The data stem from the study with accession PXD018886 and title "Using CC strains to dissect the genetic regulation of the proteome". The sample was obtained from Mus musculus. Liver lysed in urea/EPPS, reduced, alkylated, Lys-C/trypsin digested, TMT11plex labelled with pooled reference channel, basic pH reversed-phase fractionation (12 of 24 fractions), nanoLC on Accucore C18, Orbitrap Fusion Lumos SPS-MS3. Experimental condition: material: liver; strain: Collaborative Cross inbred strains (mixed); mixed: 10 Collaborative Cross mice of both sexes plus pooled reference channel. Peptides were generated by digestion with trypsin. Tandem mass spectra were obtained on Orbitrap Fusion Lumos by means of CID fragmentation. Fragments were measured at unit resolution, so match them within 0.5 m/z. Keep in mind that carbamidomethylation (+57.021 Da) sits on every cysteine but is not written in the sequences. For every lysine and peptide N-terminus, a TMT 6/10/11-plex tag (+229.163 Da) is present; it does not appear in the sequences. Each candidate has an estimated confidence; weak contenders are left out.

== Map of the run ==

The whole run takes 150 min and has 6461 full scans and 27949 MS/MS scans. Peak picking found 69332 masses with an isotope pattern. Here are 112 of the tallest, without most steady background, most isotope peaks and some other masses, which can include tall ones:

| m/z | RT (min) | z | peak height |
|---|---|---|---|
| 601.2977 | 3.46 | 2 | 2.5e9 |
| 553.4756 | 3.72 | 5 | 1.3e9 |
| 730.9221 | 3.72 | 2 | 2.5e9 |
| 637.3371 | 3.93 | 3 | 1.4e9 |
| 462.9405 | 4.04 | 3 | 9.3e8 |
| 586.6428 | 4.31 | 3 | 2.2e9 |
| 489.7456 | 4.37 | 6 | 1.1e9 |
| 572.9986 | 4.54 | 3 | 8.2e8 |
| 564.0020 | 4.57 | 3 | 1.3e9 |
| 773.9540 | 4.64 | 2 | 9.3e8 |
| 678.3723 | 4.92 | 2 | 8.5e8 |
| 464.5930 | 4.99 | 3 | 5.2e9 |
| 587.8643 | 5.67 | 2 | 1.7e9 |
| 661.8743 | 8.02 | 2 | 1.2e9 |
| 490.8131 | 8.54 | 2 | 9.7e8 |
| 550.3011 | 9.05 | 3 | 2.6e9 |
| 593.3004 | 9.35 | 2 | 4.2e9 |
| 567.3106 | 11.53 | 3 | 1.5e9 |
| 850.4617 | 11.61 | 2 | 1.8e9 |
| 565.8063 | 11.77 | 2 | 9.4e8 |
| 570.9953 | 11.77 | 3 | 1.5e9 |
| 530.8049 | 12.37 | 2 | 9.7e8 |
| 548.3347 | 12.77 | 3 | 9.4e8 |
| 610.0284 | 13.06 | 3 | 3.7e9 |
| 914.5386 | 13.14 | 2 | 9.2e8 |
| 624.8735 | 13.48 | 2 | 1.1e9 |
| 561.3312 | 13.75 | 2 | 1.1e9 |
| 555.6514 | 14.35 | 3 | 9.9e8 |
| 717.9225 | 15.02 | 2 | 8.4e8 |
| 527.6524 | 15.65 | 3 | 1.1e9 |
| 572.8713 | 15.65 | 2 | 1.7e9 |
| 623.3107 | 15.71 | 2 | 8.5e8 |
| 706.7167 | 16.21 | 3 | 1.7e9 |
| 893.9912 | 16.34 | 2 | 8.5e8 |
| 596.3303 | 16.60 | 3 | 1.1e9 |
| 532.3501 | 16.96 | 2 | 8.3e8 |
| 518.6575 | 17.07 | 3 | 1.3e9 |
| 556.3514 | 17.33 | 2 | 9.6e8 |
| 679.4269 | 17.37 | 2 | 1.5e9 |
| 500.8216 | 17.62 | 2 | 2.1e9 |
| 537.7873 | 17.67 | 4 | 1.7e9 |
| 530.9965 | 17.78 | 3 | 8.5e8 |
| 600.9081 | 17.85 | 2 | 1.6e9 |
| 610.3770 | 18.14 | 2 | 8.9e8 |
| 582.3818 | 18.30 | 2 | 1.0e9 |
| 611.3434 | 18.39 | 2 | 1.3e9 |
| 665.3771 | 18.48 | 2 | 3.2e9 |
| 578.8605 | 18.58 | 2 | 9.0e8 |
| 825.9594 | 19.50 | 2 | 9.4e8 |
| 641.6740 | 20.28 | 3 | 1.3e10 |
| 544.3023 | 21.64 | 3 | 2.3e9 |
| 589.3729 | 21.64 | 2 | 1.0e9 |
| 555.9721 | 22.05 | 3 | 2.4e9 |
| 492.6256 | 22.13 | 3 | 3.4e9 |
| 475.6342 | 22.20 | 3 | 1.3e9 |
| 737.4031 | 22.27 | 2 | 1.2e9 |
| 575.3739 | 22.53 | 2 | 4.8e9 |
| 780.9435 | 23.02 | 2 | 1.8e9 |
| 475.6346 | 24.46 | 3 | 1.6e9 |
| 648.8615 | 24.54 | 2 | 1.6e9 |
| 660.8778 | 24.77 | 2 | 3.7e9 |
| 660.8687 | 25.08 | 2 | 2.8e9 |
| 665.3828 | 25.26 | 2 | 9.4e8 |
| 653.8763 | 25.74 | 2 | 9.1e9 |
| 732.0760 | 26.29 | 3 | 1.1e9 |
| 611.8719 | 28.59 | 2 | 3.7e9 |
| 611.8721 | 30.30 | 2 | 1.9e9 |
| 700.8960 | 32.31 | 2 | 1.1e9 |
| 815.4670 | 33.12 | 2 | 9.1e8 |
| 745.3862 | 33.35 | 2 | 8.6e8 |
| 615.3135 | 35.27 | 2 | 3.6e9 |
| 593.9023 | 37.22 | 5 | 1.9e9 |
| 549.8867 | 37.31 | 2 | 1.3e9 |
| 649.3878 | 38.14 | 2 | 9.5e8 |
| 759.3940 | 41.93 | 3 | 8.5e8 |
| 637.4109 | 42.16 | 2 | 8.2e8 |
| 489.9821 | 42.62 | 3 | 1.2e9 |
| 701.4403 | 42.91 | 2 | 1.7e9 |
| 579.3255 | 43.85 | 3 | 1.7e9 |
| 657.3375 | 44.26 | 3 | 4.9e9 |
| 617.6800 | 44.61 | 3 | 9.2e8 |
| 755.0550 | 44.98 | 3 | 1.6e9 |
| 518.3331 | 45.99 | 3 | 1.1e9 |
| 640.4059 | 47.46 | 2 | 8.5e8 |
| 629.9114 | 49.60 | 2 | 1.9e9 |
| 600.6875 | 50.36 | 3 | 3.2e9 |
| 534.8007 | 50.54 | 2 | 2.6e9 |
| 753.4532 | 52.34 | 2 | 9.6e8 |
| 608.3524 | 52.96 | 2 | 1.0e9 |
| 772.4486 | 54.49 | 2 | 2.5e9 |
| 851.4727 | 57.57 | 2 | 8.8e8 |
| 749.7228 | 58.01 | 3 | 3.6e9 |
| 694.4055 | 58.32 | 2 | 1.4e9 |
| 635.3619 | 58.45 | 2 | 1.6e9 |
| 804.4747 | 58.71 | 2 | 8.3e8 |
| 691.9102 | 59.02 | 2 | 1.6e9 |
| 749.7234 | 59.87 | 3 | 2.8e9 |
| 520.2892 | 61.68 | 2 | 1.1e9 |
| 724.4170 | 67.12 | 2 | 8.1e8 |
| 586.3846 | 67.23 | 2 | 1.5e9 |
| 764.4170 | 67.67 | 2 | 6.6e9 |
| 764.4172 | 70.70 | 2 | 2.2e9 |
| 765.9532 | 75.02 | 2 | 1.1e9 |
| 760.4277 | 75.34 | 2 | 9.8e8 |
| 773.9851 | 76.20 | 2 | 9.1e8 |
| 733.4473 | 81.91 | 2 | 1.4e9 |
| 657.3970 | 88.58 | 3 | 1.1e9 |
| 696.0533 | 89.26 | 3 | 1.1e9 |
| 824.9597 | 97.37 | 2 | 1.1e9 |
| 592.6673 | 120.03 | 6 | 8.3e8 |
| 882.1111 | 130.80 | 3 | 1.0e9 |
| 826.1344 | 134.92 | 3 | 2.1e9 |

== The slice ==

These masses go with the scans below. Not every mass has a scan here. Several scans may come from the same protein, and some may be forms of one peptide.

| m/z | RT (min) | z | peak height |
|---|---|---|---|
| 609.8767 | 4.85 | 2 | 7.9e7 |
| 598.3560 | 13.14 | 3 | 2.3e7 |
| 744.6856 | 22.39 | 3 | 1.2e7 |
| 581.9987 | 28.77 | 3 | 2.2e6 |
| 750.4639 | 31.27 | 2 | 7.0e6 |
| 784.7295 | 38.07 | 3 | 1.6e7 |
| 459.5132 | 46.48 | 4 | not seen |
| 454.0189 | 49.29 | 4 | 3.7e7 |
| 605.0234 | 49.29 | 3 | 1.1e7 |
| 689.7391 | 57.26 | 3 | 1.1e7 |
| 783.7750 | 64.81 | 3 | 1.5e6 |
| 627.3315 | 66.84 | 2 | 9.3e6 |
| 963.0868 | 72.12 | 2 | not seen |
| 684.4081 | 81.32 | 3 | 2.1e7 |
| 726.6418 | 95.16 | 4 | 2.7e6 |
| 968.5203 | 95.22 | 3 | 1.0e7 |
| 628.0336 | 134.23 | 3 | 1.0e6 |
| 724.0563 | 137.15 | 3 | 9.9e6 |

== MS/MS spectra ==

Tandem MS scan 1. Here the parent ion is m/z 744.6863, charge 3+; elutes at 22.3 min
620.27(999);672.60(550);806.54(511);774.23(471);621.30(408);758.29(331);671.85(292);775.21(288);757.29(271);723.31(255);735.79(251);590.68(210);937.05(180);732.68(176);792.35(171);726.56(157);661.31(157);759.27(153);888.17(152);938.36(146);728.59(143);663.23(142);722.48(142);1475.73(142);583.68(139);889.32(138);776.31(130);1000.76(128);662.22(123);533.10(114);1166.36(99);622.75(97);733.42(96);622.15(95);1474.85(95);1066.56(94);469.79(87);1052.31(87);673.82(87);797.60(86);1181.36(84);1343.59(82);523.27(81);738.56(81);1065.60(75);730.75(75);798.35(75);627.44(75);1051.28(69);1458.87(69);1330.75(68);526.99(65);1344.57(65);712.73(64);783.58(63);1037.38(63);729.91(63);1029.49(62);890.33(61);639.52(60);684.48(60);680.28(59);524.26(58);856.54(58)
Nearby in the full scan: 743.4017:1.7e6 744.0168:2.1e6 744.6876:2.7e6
Assigned peaks: {"y4": 523.27, "y5 +P": 620.27, "y6 +H": 757.29, "y7 +M": 888.17, "y8 +Y": 1051.28, "y9^2+ +N": 583.68, "b3 +DGM": 533.10, "b4 +Q": 661.31, "b5 +L": 774.23, "b7 +YQ": 1065.60, "b8^2+ +N": 590.68, "b9^2+ +Y": 671.85, "a7": 1037.38, "y11^2+ or b10-H2O^2+": 728.59, "y5 isotope": 621.30, "b5 isotope": 775.21}
Possible peptides:
1. DGMQLYQNYMHPYQGR picked at isotope +2, probability 0.55
2. DGMQ[Deamidated]LYQNYMHPYQGR picked at isotope +1, probability 0.30
3. DGMQLYQN[Deamidated]YMHPYQGR picked at isotope +1, probability 0.15

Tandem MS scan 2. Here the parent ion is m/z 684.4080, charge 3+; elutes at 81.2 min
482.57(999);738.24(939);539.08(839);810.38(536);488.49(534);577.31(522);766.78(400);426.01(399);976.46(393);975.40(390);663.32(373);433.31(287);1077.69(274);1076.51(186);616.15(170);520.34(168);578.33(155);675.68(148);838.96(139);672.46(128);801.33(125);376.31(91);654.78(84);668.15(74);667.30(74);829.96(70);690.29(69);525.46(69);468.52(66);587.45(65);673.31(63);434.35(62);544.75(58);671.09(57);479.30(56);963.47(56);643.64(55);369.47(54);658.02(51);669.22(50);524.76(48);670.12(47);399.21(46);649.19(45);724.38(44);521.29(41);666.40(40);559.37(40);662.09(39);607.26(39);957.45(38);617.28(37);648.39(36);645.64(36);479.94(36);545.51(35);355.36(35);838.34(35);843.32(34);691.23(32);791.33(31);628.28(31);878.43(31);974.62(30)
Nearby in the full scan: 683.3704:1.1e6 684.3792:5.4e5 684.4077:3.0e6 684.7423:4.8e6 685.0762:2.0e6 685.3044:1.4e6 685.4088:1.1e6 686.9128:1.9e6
Assigned peaks: {"y1 +K": 376.31, "y2 +G": 433.31, "y3 +S": 520.34, "y4 +G": 577.31, "y7 +GML": 878.43, "y8 +P": 975.40, "y8^2+": 488.49, "y11^2+ +LLL": 658.02, "b6^2+": 426.01, "b7^2+ +L": 482.57, "b8 +L": 1076.51, "b8^2+": 539.08, "b9^2+ +P": 587.45, "b10^2+ +G": 616.15, "b12^2+ +ML": 738.24, "b13^2+ +G": 766.78, "b14^2+ +S": 810.38, "b15^2+ +G": 838.96, "y4-H2O": 559.37, "b11-H2O^2+ or y5-H2O": 672.46, "y2 isotope": 434.35, "y3 isotope": 521.29, "y4 isotope": 578.33}
Possible peptides:
1. GEHAILLLPGMLGSGK, probability 0.99

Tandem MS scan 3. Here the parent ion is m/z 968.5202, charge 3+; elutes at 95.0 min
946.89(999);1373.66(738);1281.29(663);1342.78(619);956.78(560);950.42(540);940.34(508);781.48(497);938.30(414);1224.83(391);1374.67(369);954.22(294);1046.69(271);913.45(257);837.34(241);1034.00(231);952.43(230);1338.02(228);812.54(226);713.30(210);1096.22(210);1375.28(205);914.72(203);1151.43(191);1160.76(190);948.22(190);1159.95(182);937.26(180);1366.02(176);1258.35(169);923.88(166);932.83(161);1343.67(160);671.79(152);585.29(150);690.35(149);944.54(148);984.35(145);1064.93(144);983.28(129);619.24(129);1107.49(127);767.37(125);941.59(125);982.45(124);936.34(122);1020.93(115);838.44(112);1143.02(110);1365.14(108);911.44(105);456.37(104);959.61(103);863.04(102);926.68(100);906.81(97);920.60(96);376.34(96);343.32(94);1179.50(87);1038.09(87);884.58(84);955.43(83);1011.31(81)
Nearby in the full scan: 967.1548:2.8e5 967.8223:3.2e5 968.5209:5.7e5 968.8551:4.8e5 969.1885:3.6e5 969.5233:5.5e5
Assigned peaks: {"y13": 1342.78, "y13^2+": 671.79, "y17^2+": 946.89, "y18^2+ +A": 982.45, "y19^2+ +Q": 1046.69, "y20^2+ +V": 1096.22, "y21^2+ +Q": 1159.95, "y22^2+ +E": 1224.83, "y23^2+ +L": 1281.29, "b1 +L": 343.32, "b2 +L": 456.37, "b3 +E": 585.29, "b4 +Q": 713.30, "b5 +V": 812.54, "b6 +Q": 940.34, "b11^2+": 781.48, "b16^2+": 1020.93, "b21^2+": 1258.35, "b23^2+ +IT": 1365.14, "y9-H2O": 944.54, "y13 isotope": 1343.67}
Possible peptides:
1. LLEQVQACFSRPPSVVVSCAGITR, probability 0.90

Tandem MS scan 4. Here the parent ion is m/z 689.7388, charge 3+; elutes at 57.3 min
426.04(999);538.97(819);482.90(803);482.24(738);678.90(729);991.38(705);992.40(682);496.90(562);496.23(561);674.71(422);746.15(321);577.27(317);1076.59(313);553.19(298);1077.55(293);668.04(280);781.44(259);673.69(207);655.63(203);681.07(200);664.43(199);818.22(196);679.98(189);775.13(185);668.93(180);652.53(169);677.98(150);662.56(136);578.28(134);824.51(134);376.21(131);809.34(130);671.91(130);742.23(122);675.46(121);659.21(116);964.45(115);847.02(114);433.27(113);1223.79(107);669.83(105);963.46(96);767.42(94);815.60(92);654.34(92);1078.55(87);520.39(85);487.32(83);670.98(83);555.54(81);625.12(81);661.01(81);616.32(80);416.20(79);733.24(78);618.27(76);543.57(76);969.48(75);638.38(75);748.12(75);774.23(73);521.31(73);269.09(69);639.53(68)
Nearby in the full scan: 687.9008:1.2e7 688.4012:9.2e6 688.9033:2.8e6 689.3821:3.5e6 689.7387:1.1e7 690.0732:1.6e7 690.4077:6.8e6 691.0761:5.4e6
Compared with scan 2, the neutral mass is about 15.99 Da heavier. The peaks in common include scan 2's b7^2+, b8, b8^2+, b10^2+, y1, y2, y3 and y4. Shifted by that mass, divided by the ion's charge: scan 2's b12^2+ to 746.15, b14^2+ to 818.22, y8 to 991.38, y8^2+ to 496.23.
Assigned peaks: {"y1 +K": 376.21, "y2 +G": 433.27, "y3 +S": 520.39, "y4 +G": 577.27, "y8": 991.38, "y8^2+": 496.23, "b3 +GEH": 553.19, "b6^2+ +AIL": 426.04, "b7 +L": 963.46, "b7^2+": 482.24, "b8 +L": 1076.59, "b8^2+": 538.97, "b10^2+ +PG": 616.32, "b12^2+ +M[Oxidation]L": 746.15, "b13^2+ +G": 774.23, "b14^2+ +S": 818.22, "y8-H2O^2+": 487.32, "y4 isotope": 578.28}
Possible peptides:
1. GEHAILLLPGM[Oxidation]LGSGK, probability 0.99

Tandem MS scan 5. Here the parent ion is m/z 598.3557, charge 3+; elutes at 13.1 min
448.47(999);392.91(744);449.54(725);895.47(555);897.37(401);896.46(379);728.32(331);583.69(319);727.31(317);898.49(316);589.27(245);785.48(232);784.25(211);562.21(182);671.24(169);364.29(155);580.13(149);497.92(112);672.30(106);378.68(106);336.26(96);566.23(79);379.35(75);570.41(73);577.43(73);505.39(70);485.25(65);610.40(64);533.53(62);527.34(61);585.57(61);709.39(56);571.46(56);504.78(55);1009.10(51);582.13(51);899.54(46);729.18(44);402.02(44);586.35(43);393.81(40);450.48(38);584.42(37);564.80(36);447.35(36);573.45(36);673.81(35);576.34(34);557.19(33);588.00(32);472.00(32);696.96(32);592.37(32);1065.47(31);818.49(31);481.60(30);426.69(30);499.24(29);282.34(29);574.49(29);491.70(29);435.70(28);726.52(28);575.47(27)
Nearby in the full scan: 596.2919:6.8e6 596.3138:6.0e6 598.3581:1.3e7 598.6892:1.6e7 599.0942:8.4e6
Assigned peaks: none made
Possible peptides: none found

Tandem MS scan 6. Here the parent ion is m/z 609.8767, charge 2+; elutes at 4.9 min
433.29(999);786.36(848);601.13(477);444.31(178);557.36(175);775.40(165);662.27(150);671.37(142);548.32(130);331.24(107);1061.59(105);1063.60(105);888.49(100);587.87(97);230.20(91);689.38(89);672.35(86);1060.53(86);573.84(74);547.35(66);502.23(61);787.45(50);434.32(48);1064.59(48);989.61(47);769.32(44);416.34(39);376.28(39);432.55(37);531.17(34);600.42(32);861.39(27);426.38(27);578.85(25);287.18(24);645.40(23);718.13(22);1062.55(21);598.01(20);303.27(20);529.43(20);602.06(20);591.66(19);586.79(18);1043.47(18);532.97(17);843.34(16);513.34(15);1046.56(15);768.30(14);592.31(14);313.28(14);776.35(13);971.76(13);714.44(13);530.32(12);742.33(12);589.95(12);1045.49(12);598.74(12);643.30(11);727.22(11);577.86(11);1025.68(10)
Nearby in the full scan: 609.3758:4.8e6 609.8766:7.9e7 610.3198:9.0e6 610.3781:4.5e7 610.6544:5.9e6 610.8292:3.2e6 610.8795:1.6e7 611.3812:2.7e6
Assigned peaks: {"y1 +K": 376.28, "y2 +G": 433.29, "y3 +D": 548.32, "b1 +G": 287.18, "b4 +LSL": 600.42, "b5 +A": 671.37, "b6 +D": 786.36, "y2-NH3": 416.34, "y3-NH3": 531.17, "p-H2O^2+": 601.13, "y2 isotope": 434.32, "b6 isotope": 787.45}
Possible peptides:
1. GLSLADGK, probability 0.60

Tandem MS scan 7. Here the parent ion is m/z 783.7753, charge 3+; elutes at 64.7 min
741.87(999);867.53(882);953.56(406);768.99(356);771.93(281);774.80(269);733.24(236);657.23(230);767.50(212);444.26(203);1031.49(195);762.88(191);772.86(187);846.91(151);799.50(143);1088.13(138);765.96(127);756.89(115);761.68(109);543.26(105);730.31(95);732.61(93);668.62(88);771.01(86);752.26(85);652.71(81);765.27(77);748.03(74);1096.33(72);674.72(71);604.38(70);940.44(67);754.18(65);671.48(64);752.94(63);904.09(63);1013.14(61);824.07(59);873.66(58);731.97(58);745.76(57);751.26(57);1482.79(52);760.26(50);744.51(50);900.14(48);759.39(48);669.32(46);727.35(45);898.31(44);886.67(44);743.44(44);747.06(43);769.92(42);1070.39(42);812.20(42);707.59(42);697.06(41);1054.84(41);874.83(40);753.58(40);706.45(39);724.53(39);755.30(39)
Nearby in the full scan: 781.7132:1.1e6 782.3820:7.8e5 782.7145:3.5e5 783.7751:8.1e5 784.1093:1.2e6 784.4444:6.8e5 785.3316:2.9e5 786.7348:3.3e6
Assigned peaks: {"y4": 444.26, "y5 +V": 543.26, "y6 +Q": 671.48, "y7 +Q": 799.50, "y15": 1482.79, "y15^2+": 741.87, "y17^2+ +PI": 846.91, "b6": 867.53, "b16^2+": 904.09, "b17^2+ +V": 953.56, "b19^2+ +GV": 1031.49, "b20^2+ +I": 1088.13}
Possible peptides:
1. QLSVPIPGGSNGDVQQVGVIR, probability 0.99

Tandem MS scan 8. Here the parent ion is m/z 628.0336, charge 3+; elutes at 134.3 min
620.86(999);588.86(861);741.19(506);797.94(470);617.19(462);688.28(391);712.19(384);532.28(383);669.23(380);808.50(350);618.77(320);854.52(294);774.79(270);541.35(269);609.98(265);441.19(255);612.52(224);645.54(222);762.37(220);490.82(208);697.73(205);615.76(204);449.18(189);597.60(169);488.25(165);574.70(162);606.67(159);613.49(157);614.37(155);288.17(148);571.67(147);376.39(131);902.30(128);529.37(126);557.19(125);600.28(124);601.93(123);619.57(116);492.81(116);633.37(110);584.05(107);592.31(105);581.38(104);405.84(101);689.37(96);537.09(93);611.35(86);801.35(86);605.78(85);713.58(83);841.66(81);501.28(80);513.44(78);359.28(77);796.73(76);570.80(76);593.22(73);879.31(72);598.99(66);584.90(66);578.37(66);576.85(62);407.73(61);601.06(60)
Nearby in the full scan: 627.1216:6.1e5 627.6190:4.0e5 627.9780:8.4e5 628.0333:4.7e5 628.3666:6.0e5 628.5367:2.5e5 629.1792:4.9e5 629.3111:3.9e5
Assigned peaks: {"y2 +LR": 288.17, "y3 +A": 359.28, "y4 +E": 488.25, "y5 +E": 617.19, "y6 +A": 688.28, "y7 +L": 801.35, "y8 +T": 902.30, "y9^2+ +V": 501.28, "y10^2+ +A": 537.09, "b8^2+": 490.82, "b9^2+ +T": 541.35, "b11^2+ +LA": 633.37, "b13^2+ +EE": 762.37, "b14^2+ +A": 797.94, "b15^2+ +L": 854.52, "y5-NH3": 600.28, "b9-H2O^2+": 532.28, "b10-H2O^2+": 588.86, "y6 isotope": 689.37}
Possible peptides:
1. LAGPELAVTLAEEALR, probability 0.99

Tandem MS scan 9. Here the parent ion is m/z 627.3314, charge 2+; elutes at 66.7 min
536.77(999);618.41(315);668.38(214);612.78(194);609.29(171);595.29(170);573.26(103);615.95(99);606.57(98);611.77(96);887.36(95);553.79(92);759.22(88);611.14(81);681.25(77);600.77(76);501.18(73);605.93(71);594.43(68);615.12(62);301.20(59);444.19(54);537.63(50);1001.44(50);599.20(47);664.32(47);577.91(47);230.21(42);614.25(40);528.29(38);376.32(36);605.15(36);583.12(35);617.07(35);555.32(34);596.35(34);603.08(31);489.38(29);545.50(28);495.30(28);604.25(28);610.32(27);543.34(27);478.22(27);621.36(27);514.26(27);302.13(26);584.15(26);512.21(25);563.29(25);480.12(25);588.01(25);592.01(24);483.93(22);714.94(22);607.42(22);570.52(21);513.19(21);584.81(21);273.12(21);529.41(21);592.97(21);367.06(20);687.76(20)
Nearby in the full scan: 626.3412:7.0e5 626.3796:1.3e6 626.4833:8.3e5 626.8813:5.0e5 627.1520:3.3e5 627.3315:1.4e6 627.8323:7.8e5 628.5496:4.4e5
Assigned peaks: {"y3 +NAY": 367.06, "y6 +WGA": 681.25, "b3 +MVI": 573.26, "b4 +W": 759.22, "b6 +GA": 887.36, "b7 +N": 1001.44, "b3-H2O": 555.32, "p-H2O^2+": 618.41}
Possible peptides:
1. MVIWGANAY, probability 0.60

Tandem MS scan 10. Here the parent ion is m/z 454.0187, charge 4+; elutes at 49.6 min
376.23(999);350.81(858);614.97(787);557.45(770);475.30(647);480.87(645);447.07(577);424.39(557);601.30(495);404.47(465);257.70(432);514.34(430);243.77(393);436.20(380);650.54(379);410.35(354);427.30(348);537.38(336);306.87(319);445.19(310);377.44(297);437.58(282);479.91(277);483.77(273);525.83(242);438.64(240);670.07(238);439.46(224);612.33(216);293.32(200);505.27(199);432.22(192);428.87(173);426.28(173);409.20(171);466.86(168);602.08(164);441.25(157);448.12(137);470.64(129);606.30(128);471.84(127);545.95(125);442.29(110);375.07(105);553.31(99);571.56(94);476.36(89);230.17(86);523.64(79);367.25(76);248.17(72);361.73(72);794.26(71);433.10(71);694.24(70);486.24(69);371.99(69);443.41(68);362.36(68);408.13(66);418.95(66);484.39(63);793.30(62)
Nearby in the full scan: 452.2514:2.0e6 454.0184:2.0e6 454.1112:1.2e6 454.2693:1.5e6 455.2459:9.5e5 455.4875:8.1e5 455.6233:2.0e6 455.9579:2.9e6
Assigned peaks: {"y1 +K": 376.23, "y2 +V": 475.30, "y3 +H": 612.33, "y3^2+": 306.87, "y5^2+ +LQ": 427.30, "y6^2+ +L": 483.77, "y7^3+ +F": 371.99, "y8^2+ +D": 614.97, "y8^3+": 410.35, "y9^2+ +A": 650.54, "b2 +FH": 514.34, "b2^2+": 257.70, "b3^2+ +A": 293.32, "b4^2+ +D": 350.81, "b5^2+ +F": 424.39, "b6^2+ +L": 480.87, "b7^2+ +L": 537.38, "b8^2+ +Q": 601.30, "b9^2+ +H": 670.07, "b9^3+": 447.07, "a2": 486.24, "y10^3+ or b10^3+": 479.91, "y7^2+ or a3": 557.45, "y2 isotope": 476.36}
Possible peptides:
1. FHADFLLQHVK, probability 0.99

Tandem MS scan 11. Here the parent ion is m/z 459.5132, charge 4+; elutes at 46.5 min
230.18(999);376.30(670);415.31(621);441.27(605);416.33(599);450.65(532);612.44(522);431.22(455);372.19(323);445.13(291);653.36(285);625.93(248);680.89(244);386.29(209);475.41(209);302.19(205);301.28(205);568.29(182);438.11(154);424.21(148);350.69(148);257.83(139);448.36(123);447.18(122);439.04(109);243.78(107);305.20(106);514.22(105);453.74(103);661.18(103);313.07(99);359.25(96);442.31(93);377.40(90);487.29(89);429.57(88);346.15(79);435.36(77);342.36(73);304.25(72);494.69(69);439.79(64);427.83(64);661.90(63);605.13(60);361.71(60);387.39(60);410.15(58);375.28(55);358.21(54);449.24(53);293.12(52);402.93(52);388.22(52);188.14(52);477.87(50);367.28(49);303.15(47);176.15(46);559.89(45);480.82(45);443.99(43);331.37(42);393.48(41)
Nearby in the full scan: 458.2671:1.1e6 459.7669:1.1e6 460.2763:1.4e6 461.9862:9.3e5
Assigned peaks: none made
Possible peptides: unknown

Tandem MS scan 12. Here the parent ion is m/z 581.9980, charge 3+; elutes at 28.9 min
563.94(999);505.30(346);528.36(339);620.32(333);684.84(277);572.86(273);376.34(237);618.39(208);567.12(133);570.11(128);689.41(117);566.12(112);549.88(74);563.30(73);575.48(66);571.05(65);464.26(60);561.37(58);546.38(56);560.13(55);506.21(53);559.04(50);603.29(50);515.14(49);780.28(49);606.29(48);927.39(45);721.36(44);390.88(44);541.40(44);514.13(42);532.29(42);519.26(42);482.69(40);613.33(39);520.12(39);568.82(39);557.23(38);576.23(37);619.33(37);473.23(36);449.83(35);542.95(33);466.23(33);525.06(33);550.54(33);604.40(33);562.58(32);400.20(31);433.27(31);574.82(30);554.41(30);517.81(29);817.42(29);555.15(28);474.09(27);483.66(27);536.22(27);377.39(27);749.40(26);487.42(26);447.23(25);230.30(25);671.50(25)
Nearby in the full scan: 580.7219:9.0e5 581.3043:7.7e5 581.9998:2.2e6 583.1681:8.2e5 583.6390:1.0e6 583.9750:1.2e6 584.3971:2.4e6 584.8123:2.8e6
Assigned peaks: {"y1 +K": 376.34, "y2 +E": 505.30, "y3 +L": 618.39, "y4 +A": 689.41, "y5 +Q": 817.42, "b6": 927.39, "b6^2+": 464.26, "b7^2+ +Q": 528.36, "b8^2+ +A": 563.94, "b9^2+ +L": 620.32, "b10^2+ +E": 684.84, "y1 isotope": 377.39, "y2 isotope": 506.21, "y3 isotope": 619.33}
Possible peptides:
1. HGNEIFQALEK, probability 0.99

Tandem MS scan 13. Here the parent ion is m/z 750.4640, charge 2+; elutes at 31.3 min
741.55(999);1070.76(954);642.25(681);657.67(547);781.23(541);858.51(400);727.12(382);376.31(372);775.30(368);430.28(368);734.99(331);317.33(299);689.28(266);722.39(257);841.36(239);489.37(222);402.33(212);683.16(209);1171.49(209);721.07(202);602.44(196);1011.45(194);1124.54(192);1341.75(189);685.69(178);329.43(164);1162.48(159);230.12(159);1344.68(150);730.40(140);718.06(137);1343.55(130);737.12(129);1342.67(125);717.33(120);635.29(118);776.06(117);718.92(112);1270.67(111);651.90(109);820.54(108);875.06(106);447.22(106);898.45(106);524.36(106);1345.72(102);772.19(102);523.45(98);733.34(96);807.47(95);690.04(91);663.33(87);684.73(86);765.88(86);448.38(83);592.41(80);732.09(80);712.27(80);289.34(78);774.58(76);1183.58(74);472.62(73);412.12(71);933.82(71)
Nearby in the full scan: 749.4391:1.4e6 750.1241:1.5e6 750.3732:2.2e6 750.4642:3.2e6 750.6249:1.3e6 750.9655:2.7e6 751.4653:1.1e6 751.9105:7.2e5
Assigned peaks: {"y1 +K": 376.31, "y2 +L": 489.37, "y3 +L": 602.44, "y4 +Q": 730.40, "y5 +Q": 858.51, "y7 +PD": 1070.76, "y8 +L": 1183.58, "y8^2+": 592.41, "b1 +S": 317.33, "b2 +L": 430.28, "b4 +PD": 642.25, "b6 +QQ": 898.45, "b7 +L": 1011.45, "b8 +L": 1124.54, "b2-H2O": 412.12, "a1": 289.34, "a2": 402.33, "p-H2O^2+": 741.55}
Possible peptides:
1. SLPDQQLLK, probability 0.99

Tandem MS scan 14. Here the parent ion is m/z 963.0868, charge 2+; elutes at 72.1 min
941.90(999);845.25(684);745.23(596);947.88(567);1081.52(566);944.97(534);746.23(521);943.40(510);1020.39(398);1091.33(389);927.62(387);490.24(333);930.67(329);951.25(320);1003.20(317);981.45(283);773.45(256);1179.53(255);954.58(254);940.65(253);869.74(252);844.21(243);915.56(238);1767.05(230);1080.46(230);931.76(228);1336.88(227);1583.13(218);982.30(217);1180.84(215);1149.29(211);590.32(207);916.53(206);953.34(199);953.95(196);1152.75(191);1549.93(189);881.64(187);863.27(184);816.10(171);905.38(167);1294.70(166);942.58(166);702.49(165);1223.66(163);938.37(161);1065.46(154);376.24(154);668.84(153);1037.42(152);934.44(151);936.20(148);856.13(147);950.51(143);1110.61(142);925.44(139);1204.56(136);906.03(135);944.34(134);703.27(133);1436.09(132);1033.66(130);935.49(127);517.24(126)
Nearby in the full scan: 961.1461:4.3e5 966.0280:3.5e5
Assigned peaks: {"y1 +K": 376.24, "y2 +N": 490.24, "y5 +ALV": 773.45, "y7 +HA": 981.45, "y9 +VV": 1179.53, "y9^2+": 590.32, "y10 +D": 1294.70, "b3 +LSS": 517.24, "b5 +LD": 745.23, "b7 +VV": 943.40, "b7-H2O": 925.44, "b10-H2O": 1204.56, "b6 or y6": 844.21, "y8 or b8": 1080.46, "p-H2O^2+": 953.34, "b7 isotope": 944.34, "y7 isotope": 982.30}
Possible peptides:
1. LSSLDVVHAALVNK picked at isotope +1, probability 0.98

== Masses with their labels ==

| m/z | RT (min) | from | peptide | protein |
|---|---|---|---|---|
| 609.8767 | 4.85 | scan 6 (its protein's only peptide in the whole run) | GLSLADGK (uncertain) | Col11a2, if the peptide is right (rests on one peptide) |
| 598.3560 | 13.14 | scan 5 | unassigned | - |
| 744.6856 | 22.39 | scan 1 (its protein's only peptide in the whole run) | DGMQLYQNYMHPYQGR picked at isotope +2 (uncertain) | Grb14 (rests on one peptide) |
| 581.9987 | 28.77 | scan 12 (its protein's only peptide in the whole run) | HGNEIFQALEK | Dok2 (rests on one peptide) |
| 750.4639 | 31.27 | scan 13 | SLPDQQLLK | Shtn1 |
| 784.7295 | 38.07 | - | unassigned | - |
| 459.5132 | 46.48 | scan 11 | unassigned | - |
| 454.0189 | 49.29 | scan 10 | FHADFLLQHVK | Bphl |
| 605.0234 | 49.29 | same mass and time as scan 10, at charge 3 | FHADFLLQHVK | Bphl |
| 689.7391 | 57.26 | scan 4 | GEHAILLLPGM[Oxidation]LGSGK | Bphl |
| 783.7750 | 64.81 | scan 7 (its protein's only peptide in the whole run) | QLSVPIPGGSNGDVQQVGVIR | Trim33 (rests on one peptide) |
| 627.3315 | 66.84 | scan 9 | MVIWGANAY (uncertain) | Bphl, if the peptide is right |
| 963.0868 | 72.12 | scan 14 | LSSLDVVHAALVNK picked at isotope +1 | Glyat |
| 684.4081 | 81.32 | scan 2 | GEHAILLLPGMLGSGK | Bphl |
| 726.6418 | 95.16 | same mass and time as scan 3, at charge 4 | LLEQVQACFSRPPSVVVSCAGITR | Hsd17b8 |
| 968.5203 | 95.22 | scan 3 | LLEQVQACFSRPPSVVVSCAGITR | Hsd17b8 |
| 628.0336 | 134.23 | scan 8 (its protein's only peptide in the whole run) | LAGPELAVTLAEEALR | Tarbp1 (rests on one peptide) |
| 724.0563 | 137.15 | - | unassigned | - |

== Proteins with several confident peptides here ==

- Scans 2, 4 and 10: 2 peptides of Serine hydrolase BPHL (Bphl, Q8R164). These scans cover residues 59-74 and 250-260 of its 291 residues. Scan 9 may belong here too.